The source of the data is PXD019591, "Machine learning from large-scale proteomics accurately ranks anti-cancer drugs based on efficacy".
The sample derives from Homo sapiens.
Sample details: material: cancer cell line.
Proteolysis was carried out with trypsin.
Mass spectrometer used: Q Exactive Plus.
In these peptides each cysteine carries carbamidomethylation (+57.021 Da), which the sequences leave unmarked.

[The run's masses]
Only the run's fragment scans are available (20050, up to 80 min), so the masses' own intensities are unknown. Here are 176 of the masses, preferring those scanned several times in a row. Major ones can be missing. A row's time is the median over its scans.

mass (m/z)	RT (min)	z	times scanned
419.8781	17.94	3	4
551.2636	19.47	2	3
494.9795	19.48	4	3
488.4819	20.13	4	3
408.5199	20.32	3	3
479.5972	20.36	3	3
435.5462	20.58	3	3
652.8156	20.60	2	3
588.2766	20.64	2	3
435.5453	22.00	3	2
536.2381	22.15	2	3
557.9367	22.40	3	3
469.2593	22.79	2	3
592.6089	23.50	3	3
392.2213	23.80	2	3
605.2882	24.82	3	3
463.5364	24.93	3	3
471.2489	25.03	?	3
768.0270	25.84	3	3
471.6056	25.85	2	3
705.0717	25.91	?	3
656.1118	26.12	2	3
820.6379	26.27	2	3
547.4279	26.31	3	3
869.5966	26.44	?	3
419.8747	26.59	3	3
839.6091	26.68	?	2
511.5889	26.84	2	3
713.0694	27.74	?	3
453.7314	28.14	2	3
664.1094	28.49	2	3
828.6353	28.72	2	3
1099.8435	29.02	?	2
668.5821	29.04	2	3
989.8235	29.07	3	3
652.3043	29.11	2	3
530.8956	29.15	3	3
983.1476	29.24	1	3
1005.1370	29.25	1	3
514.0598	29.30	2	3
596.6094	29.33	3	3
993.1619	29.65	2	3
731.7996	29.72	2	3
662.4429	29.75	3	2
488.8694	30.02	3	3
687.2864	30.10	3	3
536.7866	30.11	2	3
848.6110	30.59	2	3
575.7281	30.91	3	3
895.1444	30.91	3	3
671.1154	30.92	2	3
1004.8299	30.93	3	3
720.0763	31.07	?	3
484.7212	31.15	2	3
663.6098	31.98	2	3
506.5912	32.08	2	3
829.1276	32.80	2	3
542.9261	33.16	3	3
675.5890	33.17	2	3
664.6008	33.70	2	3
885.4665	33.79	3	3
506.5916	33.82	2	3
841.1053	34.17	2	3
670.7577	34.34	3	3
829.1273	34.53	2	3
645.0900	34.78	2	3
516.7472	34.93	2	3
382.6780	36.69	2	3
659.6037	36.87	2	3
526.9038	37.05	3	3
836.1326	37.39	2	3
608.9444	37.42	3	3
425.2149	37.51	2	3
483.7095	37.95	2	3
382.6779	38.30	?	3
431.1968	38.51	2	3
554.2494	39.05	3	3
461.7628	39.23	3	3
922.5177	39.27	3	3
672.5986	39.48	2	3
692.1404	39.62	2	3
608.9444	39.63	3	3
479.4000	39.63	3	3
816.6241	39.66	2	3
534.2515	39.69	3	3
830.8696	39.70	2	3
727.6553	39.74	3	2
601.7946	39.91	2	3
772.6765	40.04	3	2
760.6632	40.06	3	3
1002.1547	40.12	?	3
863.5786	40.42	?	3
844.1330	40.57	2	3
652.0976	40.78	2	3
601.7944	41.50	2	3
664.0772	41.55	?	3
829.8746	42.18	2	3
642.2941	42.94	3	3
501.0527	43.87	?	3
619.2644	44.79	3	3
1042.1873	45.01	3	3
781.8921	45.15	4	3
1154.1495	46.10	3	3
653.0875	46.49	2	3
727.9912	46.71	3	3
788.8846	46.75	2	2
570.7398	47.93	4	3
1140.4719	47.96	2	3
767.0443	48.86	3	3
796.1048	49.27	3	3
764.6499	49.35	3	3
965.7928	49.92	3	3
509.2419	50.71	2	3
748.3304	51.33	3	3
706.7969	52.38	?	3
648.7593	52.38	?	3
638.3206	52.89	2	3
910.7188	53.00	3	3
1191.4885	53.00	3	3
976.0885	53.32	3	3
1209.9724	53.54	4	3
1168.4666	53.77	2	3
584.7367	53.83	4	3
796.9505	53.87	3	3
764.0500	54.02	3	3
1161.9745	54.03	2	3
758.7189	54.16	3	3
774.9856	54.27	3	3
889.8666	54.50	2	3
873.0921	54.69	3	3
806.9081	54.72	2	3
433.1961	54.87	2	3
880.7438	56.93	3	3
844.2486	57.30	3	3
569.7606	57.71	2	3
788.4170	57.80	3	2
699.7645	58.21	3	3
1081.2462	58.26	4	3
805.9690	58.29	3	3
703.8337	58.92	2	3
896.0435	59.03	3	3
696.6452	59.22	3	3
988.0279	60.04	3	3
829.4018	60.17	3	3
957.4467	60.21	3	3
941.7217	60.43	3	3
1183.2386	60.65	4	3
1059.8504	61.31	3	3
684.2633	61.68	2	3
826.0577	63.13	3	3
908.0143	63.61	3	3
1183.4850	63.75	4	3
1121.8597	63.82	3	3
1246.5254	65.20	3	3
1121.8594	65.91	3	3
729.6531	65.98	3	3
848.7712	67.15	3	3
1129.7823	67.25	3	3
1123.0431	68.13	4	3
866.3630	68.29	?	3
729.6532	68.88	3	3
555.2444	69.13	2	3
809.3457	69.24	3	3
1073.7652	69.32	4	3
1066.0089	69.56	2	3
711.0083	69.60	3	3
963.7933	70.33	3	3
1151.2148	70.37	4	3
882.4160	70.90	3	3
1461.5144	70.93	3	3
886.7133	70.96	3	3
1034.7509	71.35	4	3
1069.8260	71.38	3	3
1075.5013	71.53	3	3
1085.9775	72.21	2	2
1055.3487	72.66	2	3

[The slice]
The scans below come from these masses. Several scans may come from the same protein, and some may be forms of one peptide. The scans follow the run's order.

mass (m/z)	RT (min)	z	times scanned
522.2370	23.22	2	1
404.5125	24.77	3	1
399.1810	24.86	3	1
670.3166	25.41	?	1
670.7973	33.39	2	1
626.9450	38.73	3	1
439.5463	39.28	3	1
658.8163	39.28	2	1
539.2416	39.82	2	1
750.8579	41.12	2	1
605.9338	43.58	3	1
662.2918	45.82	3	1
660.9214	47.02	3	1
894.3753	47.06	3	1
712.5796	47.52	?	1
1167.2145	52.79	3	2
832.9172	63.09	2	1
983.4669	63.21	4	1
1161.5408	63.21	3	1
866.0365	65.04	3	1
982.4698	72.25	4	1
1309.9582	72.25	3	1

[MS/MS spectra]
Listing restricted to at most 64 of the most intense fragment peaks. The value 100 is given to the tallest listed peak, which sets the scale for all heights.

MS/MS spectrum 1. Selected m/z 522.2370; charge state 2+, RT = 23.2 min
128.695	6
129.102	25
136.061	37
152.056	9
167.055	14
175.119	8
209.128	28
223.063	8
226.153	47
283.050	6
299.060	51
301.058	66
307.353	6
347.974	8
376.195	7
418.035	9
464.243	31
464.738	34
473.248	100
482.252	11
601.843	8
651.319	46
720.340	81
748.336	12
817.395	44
Sequence: KPS(ph)FQSGGR 0.99
From: RNA-binding motif protein, Y chromosome, family 1 member B (RBMY1B, A6NDE4) (or a close relative)
Labelled peaks: 175.119 (y1), 209.128 (b2-NH3), 226.153 (b2), 376.195 (y4), 473.248 (p-H3PO4++), 651.319 (y6), 720.340 (y7-H3PO4), 817.395 (y8-H3PO4)

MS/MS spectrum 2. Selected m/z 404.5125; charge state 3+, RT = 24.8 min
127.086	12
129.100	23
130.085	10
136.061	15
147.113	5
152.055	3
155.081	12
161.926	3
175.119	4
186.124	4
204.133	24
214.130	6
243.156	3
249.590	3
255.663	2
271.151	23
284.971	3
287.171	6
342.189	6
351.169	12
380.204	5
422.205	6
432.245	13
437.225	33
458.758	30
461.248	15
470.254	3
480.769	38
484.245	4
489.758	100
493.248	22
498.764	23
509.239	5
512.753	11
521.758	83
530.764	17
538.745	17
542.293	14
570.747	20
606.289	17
Sequence: AGGRPS(ph)PSAM(ox)GK 0.99
From: La-related protein 4B (LARP4B, Q92615)
Labelled peaks: 130.085 (y1-NH3), 147.113 (y1), 186.124 (y2-H2O), 204.133 (y2), 271.151 (internal GGR), 287.171 (y3-CH4SO), 342.189 (b4), 351.169 (y3), 422.205 (y4), 493.248 (y10-H3PO4++), 509.239 (y5), 521.758 (y11-H3PO4++), 538.745 (y11-CH4SO++), 542.293 (y6-CH4SO), 570.747 (y11++), 606.289 (y6)

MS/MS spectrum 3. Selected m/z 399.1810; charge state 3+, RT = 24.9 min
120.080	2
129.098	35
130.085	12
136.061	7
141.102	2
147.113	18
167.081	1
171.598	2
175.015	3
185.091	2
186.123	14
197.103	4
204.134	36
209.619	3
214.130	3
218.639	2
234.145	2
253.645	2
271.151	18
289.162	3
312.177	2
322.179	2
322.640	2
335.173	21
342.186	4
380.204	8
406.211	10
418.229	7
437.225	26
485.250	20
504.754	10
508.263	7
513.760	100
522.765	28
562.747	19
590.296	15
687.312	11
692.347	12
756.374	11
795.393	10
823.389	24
Against scan 2, the neutral mass is about 15.99 Da lighter. Recurring here: scan 2's b4, y1 and y2. Moved by the same mass, divided by the ion's charge: that scan's y3 to 335.173, y4 to 406.211, y6 to 590.296, y11++ to 562.747.
Sequence: AGGRPS(ph)PSAMGK 0.99
From: La-related protein 4B (LARP4B, Q92615)
Labelled peaks: 130.085 (y1-NH3), 147.113 (y1), 167.081 (internal PS-H2O), 171.598 (b4++), 185.091 (internal PS), 186.123 (y2-H2O), 204.134 (y2), 214.130 (internal GR), 271.151 (internal GGR), 335.173 (y3), 342.186 (b4), 406.211 (y4), 485.250 (y10-H3PO4++), 508.263 (b6-H3PO4), 513.760 (y11-H3PO4++), 562.747 (y11++), 590.296 (y6), 692.347 (b8-H3PO4), 756.374 (y8-H3PO4)

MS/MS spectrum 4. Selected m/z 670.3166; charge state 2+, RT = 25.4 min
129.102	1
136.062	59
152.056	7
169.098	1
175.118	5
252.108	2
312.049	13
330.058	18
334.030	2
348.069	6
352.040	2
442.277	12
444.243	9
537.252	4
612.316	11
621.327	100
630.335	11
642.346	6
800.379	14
Sequence: GGHERPPS(ph)PGLR 0.90
From: Pleckstrin homology-like domain family B member 1 (PHLDB1, Q86UU1)
Labelled peaks: 175.118 (y1), 252.108 (b3), 442.277 (y4), 537.252 (b5), 621.327 (p-H3PO4++), 800.379 (b8-H3PO4)

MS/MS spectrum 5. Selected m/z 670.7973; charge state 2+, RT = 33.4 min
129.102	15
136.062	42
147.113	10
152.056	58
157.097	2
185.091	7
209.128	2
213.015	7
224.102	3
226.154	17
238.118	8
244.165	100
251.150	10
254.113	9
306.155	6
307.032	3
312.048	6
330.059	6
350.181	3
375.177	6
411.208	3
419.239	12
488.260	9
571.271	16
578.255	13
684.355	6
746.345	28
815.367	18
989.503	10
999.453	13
Sequence: SPS(ph)PAHLPDDPK 0.70; S(ph)PSPAHLPDDPK 0.25
The peaks do not settle the modification site.
From: La-related protein 4B (LARP4B, Q92615)
Labelled peaks (best match): 129.102 (y1-H2O), 147.113 (y1), 157.097 (a2), 185.091 (b2), 226.154 (y2-H2O), 244.165 (y2), 254.113 (b3-H3PO4), 306.155 (internal PAH), 411.208 (y7++), 419.239 (internal PAHL), 571.271 (y5), 684.355 (y6), 989.503 (y9), 999.453 (b10-H3PO4)

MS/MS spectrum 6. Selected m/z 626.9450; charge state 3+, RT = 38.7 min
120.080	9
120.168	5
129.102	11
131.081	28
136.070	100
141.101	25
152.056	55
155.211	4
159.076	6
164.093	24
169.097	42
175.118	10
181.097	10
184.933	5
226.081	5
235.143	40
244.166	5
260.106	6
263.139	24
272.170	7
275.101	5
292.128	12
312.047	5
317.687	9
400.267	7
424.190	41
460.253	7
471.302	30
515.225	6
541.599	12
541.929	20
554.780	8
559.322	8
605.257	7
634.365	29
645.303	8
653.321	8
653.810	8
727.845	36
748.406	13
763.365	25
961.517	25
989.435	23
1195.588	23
Sequence: SAPAMQSS(ph)GSFNYARPK 0.55; SAPAMQSSGS(ph)FNYARPK 0.40
The peaks do not settle the modification site.
From: Palladin (PALLD, Q8WX93)
Labelled peaks (best match): 120.080 (F immonium), 129.102 (y1-H2O), 131.081 (a2), 159.076 (b2), 244.166 (y2), 292.128 (internal GSF), 317.687 (y5++), 400.267 (y3), 471.302 (y4), 515.225 (internal PAMQS), 554.780 (y10-H3PO4++), 634.365 (y5), 727.845 (y13-H3PO4++), 748.406 (y6), 763.365 (y14-H3PO4++), 1195.588 (y11-H3PO4)

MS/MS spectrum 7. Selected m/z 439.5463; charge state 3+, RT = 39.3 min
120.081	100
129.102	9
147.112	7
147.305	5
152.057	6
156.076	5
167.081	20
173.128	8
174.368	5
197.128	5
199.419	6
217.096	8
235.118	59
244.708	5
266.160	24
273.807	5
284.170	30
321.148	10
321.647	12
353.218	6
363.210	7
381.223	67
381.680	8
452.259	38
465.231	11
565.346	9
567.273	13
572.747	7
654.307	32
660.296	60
Sequence: S(ph)PTLGESLAPHK 0.98
From: Pleckstrin homology-like domain family B member 1 (PHLDB1, Q86UU1)
Labelled peaks: 129.102 (y1-H2O), 147.112 (y1), 167.081 (b2-H3PO4), 266.160 (y2-H2O), 284.170 (y2), 363.210 (y3-H2O), 381.223 (y3), 452.259 (y4), 565.346 (y5), 567.273 (b6-H3PO4), 654.307 (b7-H3PO4)

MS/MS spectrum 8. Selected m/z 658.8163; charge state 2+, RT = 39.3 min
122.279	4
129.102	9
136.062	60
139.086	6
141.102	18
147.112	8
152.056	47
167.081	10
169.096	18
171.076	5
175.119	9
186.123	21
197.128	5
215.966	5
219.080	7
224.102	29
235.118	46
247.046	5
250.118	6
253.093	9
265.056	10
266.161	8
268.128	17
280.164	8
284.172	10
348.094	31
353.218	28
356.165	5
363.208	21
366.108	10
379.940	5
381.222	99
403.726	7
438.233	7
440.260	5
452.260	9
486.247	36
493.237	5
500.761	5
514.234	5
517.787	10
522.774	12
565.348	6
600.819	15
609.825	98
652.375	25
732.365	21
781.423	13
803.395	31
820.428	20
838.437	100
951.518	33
Same neutral mass as scan 7, in a different charge state and at about the same time. Recurring here: scan 7's y1, y2, y3, y4 and y5.
Sequence: S(ph)PTLGESLAPHK 0.95
From: Pleckstrin homology-like domain family B member 1 (PHLDB1, Q86UU1)
Labelled peaks: 129.102 (y1-H2O), 141.102 (internal AP-CO), 147.112 (y1), 167.081 (b2-H3PO4), 169.096 (internal AP), 235.118 (internal PH), 247.046 (b2-H2O), 265.056 (b2), 266.161 (y2-H2O), 268.128 (b3-H3PO4), 284.172 (y2), 348.094 (b3-H2O), 366.108 (b3), 381.222 (y3), 438.233 (b5-H3PO4), 452.260 (y4), 517.787 (y10-H2O++), 565.348 (y5), 609.825 (p-H3PO4++), 652.375 (y6), 781.423 (y7), 820.428 (y8-H2O), 838.437 (y8), 951.518 (y9)

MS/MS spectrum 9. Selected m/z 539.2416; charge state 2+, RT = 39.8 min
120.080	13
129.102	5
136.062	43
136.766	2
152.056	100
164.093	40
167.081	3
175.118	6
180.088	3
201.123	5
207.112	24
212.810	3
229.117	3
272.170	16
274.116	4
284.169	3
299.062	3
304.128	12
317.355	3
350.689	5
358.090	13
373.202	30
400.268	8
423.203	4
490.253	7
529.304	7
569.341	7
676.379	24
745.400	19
Sequence: SFS(ph)FEKPR 0.98
From: SH3 domain-binding protein 2 (SH3BP2, P78314)
Labelled peaks: 120.080 (F immonium), 175.118 (y1), 207.112 (a2), 272.170 (y2), 304.128 (b3-H3PO4), 373.202 (y6-H3PO4++), 400.268 (y3), 490.253 (p-H3PO4++), 529.304 (y4), 676.379 (y5), 745.400 (y6-H3PO4)

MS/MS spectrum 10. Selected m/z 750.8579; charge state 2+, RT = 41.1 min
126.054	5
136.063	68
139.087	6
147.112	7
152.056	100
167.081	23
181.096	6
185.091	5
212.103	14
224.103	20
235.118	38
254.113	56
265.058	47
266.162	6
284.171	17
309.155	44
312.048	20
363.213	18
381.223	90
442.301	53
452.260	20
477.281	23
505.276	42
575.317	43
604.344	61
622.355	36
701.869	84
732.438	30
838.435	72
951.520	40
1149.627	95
Against scan 8, the neutral mass is about 184.08 Da heavier. Recurring here: that scan's b2, y1, y2, y3, y4, y8 and y9.
Sequence: S(ph)PSPTLGESLAPHK 0.80; SPS(ph)PTLGESLAPHK 0.20
The peaks do not settle the modification site.
From: Pleckstrin homology-like domain family B member 1 (PHLDB1, Q86UU1)
Labelled peaks (best match): 147.112 (y1), 167.081 (b2-H3PO4), 185.091 (internal PS), 235.118 (internal PH), 254.113 (b3-H3PO4), 265.058 (b2), 266.162 (y2-H2O), 284.171 (y2), 363.213 (y3-H2O), 381.223 (y3), 452.260 (y4), 575.317 (y11++), 701.869 (p-H3PO4++), 838.435 (y8), 951.520 (y9), 1149.627 (y11)

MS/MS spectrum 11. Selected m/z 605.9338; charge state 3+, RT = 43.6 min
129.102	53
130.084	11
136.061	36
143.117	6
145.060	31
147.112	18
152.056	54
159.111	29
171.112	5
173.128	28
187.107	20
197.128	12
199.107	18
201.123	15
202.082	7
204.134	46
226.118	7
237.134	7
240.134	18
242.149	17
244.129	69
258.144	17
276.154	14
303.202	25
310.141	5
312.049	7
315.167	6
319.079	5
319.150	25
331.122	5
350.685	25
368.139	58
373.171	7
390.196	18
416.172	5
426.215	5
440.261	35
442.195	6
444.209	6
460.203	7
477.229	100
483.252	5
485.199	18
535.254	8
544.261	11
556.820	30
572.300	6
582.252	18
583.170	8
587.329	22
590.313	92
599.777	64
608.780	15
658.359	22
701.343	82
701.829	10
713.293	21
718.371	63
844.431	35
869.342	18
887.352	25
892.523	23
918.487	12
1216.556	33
Sequence: DGDKS(ph)PMSSLQISNEK 0.95
From: Death domain-associated protein 6 (DAXX, Q9UER7)
Labelled peaks: 129.102 (y1-H2O), 130.084 (y1-NH3), 145.060 (a2), 147.112 (y1), 258.144 (y2-H2O), 276.154 (y2), 315.167 (internal ISN), 331.122 (internal SNE), 350.685 (y6-H2O++), 373.171 (y3-NH3), 390.196 (y3), 416.172 (b4), 444.209 (internal ISNE), 460.203 (y4-NH3), 477.229 (y4), 485.199 (b5-H3PO4), 572.300 (y5-H2O), 582.252 (b6-H3PO4), 583.170 (b5), 590.313 (y5), 701.343 (y6-NH3), 713.293 (b7-H3PO4), 718.371 (y6), 887.352 (b9-H3PO4), 918.487 (y8)

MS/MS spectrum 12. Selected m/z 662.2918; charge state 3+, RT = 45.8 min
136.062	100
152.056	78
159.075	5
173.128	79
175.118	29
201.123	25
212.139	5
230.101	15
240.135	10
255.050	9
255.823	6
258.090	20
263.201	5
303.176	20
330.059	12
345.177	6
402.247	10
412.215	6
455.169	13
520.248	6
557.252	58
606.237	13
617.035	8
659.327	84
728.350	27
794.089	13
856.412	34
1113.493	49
Sequence: SLGSLTGASPCQS(ph)PCVQR 0.99
From: Pleckstrin homology-like domain family B member 1 (PHLDB1, Q86UU1)
Labelled peaks: 159.075 (internal TG), 173.128 (a2), 175.118 (y1), 201.123 (b2), 240.135 (b3-H2O), 258.090 (internal PC), 303.176 (y2), 345.177 (b4), 402.247 (y3), 557.252 (y9-H3PO4++), 606.237 (y9++), 659.327 (y5), 728.350 (y6-H3PO4), 856.412 (y7-H3PO4), 1113.493 (y9-H3PO4)

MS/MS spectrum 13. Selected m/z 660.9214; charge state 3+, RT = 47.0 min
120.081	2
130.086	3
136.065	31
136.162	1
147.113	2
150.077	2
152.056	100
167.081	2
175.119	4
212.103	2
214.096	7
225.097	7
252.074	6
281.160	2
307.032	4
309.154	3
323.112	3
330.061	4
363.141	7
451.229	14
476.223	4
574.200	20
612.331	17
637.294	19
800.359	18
Sequence: SHS(ph)S(ph)LPPNNSYADFER 0.65; SHS(ph)SLPPNNS(ph)YADFER 0.15; other 0.20
The peaks do not settle the modification site.
From: Death-associated protein kinase 3 (DAPK3, O43293), if the peptide is right
Labelled peaks (best match): 120.081 (F immonium), 175.119 (y1), 225.097 (b2), 309.154 (internal PPN), 451.229 (y3), 574.200 (b5-H3PO4), 637.294 (y5), 800.359 (y6)

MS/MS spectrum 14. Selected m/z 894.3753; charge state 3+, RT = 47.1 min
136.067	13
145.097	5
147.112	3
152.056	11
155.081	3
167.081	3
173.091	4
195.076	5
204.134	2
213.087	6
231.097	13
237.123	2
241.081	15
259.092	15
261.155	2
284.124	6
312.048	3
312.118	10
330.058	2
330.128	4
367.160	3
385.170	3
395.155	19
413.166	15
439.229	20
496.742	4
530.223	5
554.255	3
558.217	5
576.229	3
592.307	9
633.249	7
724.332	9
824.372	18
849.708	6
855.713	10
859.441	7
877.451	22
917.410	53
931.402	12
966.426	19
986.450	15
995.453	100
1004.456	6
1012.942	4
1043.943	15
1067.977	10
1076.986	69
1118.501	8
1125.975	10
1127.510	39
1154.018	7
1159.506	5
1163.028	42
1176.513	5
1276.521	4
Sequence: EEATYGVWAERDS(ph)DDERPSFGGK 0.99
From: Tuftelin-interacting protein 11 (TFIP11, Q9UBB9)
Labelled peaks: 145.097 (internal AT-CO), 147.112 (y1), 155.081 (internal AT-H2O), 173.091 (internal AT), 204.134 (y2), 231.097 (a2), 241.081 (b2-H2O), 259.092 (b2), 261.155 (y3), 312.118 (b3-H2O), 330.128 (b3), 413.166 (b4-H2O), 439.229 (y8++), 496.742 (y9++), 554.255 (y10++), 576.229 (b5-H2O), 592.307 (y6), 633.249 (b6-H2O), 724.332 (y13-H3PO4++), 824.372 (y15-H3PO4++), 859.441 (y8-H2O), 877.451 (y8), 917.410 (y16-H3PO4++), 995.453 (y18-H3PO4++), 1076.986 (y19-H3PO4++), 1125.975 (y19++), 1127.510 (y20-H3PO4++), 1163.028 (y21-H3PO4++)

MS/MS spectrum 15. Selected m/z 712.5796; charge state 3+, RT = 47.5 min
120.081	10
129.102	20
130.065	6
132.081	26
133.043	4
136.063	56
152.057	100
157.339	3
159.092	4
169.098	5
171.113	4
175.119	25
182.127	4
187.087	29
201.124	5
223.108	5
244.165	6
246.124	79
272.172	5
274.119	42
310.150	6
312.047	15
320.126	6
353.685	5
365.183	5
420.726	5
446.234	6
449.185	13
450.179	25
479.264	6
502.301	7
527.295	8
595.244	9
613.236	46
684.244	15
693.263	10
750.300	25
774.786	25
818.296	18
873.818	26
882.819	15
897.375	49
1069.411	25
Sequence: SWESYS(ph)SCGDFHYCDR 0.65; SWESYSS(ph)CGDFHYCDR 0.35
The peaks do not settle the modification site.
From: RNA-binding motif protein, Y chromosome, family 1 member B (RBMY1B, A6NDE4) (or a close relative)
Labelled peaks (best match): 120.081 (F immonium), 133.043 (C(cam) immonium), 159.092 (W immonium), 175.119 (y1), 246.124 (a2), 274.119 (b2), 320.126 (internal GDF), 449.185 (y6++), 450.179 (y3), 613.236 (y4), 693.263 (y11-H3PO4++), 750.300 (y5), 774.786 (y12-H3PO4++), 818.296 (y13-H3PO4++), 882.819 (y14-H3PO4++), 897.375 (y6), 1069.411 (y8)

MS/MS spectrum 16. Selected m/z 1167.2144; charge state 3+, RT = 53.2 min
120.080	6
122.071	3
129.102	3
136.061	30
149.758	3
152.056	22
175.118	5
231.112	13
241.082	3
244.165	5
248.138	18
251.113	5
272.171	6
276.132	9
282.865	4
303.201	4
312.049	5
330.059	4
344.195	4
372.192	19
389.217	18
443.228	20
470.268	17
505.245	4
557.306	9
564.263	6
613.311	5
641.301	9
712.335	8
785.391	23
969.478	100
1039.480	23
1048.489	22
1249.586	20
Sequence: QFIAAQNLGPASGHGTPASS(ph)PSSSSLPSPMSPTPR 0.15; QFIAAQNLGPASGHGTPASSPSSS(ph)SLPSPMSPTPR 0.10; QFIAAQNLGPASGHGTPASSPSSSS(ph)LPSPMSPTPR 0.05; QFIAAQNLGPASGHGT(ph)PASSPSSSSLPSPMSPTPR 0.05; other 0.65
The peaks do not settle the modification site.
From: Palladin (PALLD, Q8WX93), if the peptide is right
Labelled peaks (best match): 120.080 (F immonium), 175.118 (y1), 248.138 (a2), 272.171 (y2), 276.132 (b2), 372.192 (b3-NH3), 389.217 (b3), 443.228 (b4-NH3), 470.268 (y4), 557.306 (y5), 785.391 (y7), 969.478 (y9)

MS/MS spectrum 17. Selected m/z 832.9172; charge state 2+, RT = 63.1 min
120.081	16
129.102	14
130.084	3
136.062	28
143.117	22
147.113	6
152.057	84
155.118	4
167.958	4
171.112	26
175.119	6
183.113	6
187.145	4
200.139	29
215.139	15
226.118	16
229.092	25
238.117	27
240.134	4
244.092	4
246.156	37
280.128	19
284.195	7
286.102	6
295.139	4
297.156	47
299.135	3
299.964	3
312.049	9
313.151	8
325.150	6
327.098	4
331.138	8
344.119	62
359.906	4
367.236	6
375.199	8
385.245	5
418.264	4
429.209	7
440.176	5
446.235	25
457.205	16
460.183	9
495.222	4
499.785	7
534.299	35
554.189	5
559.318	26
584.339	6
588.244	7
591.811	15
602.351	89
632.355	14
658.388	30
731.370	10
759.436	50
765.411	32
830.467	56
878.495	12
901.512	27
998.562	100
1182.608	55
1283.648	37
Sequence: GLLTDS(ph)PAATVLAEAR 0.99
From: Pleckstrin homology-like domain family B member 1 (PHLDB1, Q86UU1)
Labelled peaks: 143.117 (a2), 171.112 (b2), 175.119 (y1), 187.145 (internal LT-CO), 215.139 (internal LT), 240.134 (internal PAA), 246.156 (y2), 284.195 (b3), 367.236 (b4-H2O), 375.199 (y3), 385.245 (b4), 429.209 (y4-NH3), 446.235 (y4), 499.785 (y10++), 534.299 (y11-H3PO4++), 559.318 (y5), 591.811 (y12-H3PO4++), 658.388 (y6), 759.436 (y7), 830.467 (y8), 901.512 (y9), 998.562 (y10), 1182.608 (y12-H3PO4), 1283.648 (y13-H3PO4)

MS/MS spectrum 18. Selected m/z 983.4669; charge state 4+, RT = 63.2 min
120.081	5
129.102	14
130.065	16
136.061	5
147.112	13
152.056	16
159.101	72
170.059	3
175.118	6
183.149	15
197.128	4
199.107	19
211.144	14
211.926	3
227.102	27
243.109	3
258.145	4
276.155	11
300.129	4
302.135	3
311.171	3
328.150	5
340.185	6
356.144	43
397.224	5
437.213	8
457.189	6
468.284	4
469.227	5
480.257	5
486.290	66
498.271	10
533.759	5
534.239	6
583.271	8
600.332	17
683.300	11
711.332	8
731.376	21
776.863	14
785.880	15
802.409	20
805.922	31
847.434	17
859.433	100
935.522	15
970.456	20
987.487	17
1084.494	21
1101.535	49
Sequence: SAGQENLETLKS(ph)PETQAPLWTPEEINQGAMNPLEK 0.55; SAGQENLETLKSPETQAPLWT(ph)PEEINQGAMNPLEK 0.20; SAGQENLET(ph)LKSPETQAPLWTPEEINQGAMNPLEK 0.05; SAGQENLETLKSPET(ph)QAPLWTPEEINQGAMNPLEK 0.05
The peaks do not settle the modification site.
From: Nestin (NES, P48681)
Labelled peaks (best match): 129.102 (y1-H2O), 147.112 (y1), 183.149 (internal PL-CO), 199.107 (internal TP), 211.144 (internal PL), 227.102 (internal PE), 243.109 (internal NQ), 258.145 (y2-H2O), 276.155 (y2), 300.129 (internal NQG), 328.150 (internal PET), 340.185 (internal PLE), 356.144 (internal PEE), 397.224 (internal PLW), 457.189 (internal TPEE), 468.284 (y4-H2O), 469.227 (internal PEEI), 486.290 (y4), 498.271 (internal PLWT), 583.271 (internal PEEIN), 600.332 (y5), 683.300 (b7-NH3), 711.332 (internal PEEINQ), 731.376 (y6), 776.863 (y14-NH3++), 802.409 (y7), 859.433 (y8), 970.456 (y9-NH3), 987.487 (y9), 1084.494 (y10-NH3), 1101.535 (y10)

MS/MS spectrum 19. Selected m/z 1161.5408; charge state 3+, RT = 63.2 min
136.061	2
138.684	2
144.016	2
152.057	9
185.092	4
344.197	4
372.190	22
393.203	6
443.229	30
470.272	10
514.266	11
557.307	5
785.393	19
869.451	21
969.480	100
Sequence: (pyro)-QFIAAQNLGPASGHGTPASS(ph)PSSSSLPSPMSPTPR 0.20; (pyro)-QFIAAQNLGPASGHGT(ph)PASSPSSSSLPSPMSPTPR 0.10; (pyro)-QFIAAQNLGPASGHGTPASSPSSS(ph)SLPSPMSPTPR 0.05; (pyro)-QFIAAQNLGPASGHGTPASSPSS(ph)SSLPSPMSPTPR 0.05; other 0.60
The peaks do not settle the modification site.
From: Palladin (PALLD, Q8WX93), if the peptide is right
Labelled peaks (best match): 185.092 (internal PS), 344.197 (a3), 372.190 (b3), 393.203 (y7++), 443.229 (b4), 470.272 (y4), 514.266 (b5), 557.307 (y5), 785.393 (y7), 869.451 (b8), 969.480 (y9)

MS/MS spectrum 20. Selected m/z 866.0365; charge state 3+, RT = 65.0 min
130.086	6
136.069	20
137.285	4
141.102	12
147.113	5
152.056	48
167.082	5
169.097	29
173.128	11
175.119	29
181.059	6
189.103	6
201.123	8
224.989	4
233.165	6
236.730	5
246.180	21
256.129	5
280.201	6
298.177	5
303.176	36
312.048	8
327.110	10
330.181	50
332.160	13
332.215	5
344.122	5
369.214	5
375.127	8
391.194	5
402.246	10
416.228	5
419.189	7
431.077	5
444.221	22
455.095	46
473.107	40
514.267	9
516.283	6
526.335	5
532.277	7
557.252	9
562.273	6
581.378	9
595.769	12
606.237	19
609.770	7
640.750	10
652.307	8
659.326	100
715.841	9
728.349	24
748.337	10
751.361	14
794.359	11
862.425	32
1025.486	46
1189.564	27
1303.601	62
Relative to scan 12, the neutral mass is about 611.23 Da heavier. Shared peaks include scan 12's y1, y2, y3, y5 and y9++.
Sequence: LSPAYSLGSLTGAS(ph)PCQS(ph)PCVQR 0.90
From: Pleckstrin homology-like domain family B member 1 (PHLDB1, Q86UU1)
Labelled peaks: 173.128 (a2), 175.119 (y1), 201.123 (b2), 256.129 (internal SPA), 298.177 (b3), 303.176 (y2), 332.160 (internal PAY), 369.214 (b4), 402.246 (y3), 419.189 (internal SPAY), 514.267 (b5-H2O), 532.277 (b5), 557.252 (y9-H3PO4++), 562.273 (y4), 606.237 (y9++), 640.750 (y10-H3PO4++), 659.326 (y5), 728.349 (y6-H3PO4)

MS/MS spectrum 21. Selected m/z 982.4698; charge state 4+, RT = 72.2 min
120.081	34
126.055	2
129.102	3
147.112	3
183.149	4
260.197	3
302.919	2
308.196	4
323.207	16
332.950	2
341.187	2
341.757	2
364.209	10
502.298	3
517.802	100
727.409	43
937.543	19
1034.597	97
Sequence: unknown

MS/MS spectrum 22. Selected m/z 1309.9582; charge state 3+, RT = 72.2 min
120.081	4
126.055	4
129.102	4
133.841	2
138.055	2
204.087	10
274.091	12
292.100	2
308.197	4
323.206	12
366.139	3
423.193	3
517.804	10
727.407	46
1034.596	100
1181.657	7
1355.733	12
Sequence: FTSSQTQS(ph)PTPPKPPS(ph)PSFELGLSSFPPLPGAAGNLK via the M+1 peak 0.15; FTSSQTQSPT(ph)PPKPPS(ph)PSFELGLSSFPPLPGAAGNLK via the M+1 peak 0.05; FTSSQTQS(ph)PT(ph)PPKPPSPSFELGLSSFPPLPGAAGNLK via the M+1 peak 0.05; other 0.75
The peaks do not settle the modification site.
From: La-related protein 4B (LARP4B, Q92615), if the peptide is right
Labelled peaks (best match): 120.081 (F immonium), 129.102 (y1-H2O), 308.197 (internal PPL), 323.206 (internal PPK), 423.193 (b4), 517.804 (y11++), 727.407 (y8), 1034.596 (y11), 1181.657 (y12), 1355.733 (y14)

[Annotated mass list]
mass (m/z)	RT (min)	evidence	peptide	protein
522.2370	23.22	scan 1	KPS(ph)FQSGGR	RBMY1B (or a close relative)
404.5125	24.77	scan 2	AGGRPS(ph)PSAM(ox)GK	LARP4B
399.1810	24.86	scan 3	AGGRPS(ph)PSAMGK	LARP4B
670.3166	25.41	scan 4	GGHERPPS(ph)PGLR	PHLDB1
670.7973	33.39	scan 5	SPS(ph)PAHLPDDPK (site uncertain)	LARP4B
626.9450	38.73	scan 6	SAPAMQSS(ph)GSFNYARPK (site uncertain)	PALLD
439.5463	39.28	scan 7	S(ph)PTLGESLAPHK	PHLDB1
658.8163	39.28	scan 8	S(ph)PTLGESLAPHK	PHLDB1
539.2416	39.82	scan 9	SFS(ph)FEKPR	SH3BP2
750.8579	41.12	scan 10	S(ph)PSPTLGESLAPHK (site uncertain)	PHLDB1
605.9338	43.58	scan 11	DGDKS(ph)PMSSLQISNEK	DAXX
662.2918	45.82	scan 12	SLGSLTGASPCQS(ph)PCVQR	PHLDB1
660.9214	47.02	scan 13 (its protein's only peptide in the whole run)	SHS(ph)S(ph)LPPNNSYADFER (uncertain)	DAPK3, if the peptide is right (rests on one peptide)
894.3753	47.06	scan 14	EEATYGVWAERDS(ph)DDERPSFGGK	TFIP11
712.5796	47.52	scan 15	SWESYS(ph)SCGDFHYCDR (site uncertain)	RBMY1B (or a close relative)
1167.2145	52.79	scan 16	QFIAAQNLGPASGHGTPASS(ph)PSSSSLPSPMSPTPR (only a guess)	PALLD, if the peptide is right
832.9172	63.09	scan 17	GLLTDS(ph)PAATVLAEAR	PHLDB1
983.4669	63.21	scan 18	SAGQENLETLKS(ph)PETQAPLWTPEEINQGAMNPLEK (site uncertain)	NES
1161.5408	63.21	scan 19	(pyro)-QFIAAQNLGPASGHGTPASS(ph)PSSSSLPSPMSPTPR (only a guess)	PALLD, if the peptide is right
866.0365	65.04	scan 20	LSPAYSLGSLTGAS(ph)PCQS(ph)PCVQR	PHLDB1
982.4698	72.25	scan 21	no label	-
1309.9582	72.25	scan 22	FTSSQTQS(ph)PTPPKPPS(ph)PSFELGLSSFPPLPGAAGNLK via the M+1 peak (only a guess)	LARP4B, if the peptide is right

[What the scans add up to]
- Scans 1 and 15: 2 peptides of RNA-binding motif protein, Y chromosome, family 1 member B (RBMY1B, A6NDE4). These scans cover residues 85-93 and 431-446 of its 496 residues. Each could also come from a close relative.
- Scans 2, 3 and 5: 2 peptides of La-related protein 4B (LARP4B, Q92615). These scans cover residues 599-610 and 713-724 of its 738 residues. Scan 22 may belong here too.
- Scans 4, 7, 8, 10, 12, 17 and 20: 6 peptides of Pleckstrin homology-like domain family B member 1 (PHLDB1, Q86UU1). These scans cover residues 317-344, 518-531 and 538-560 of its 1377 residues.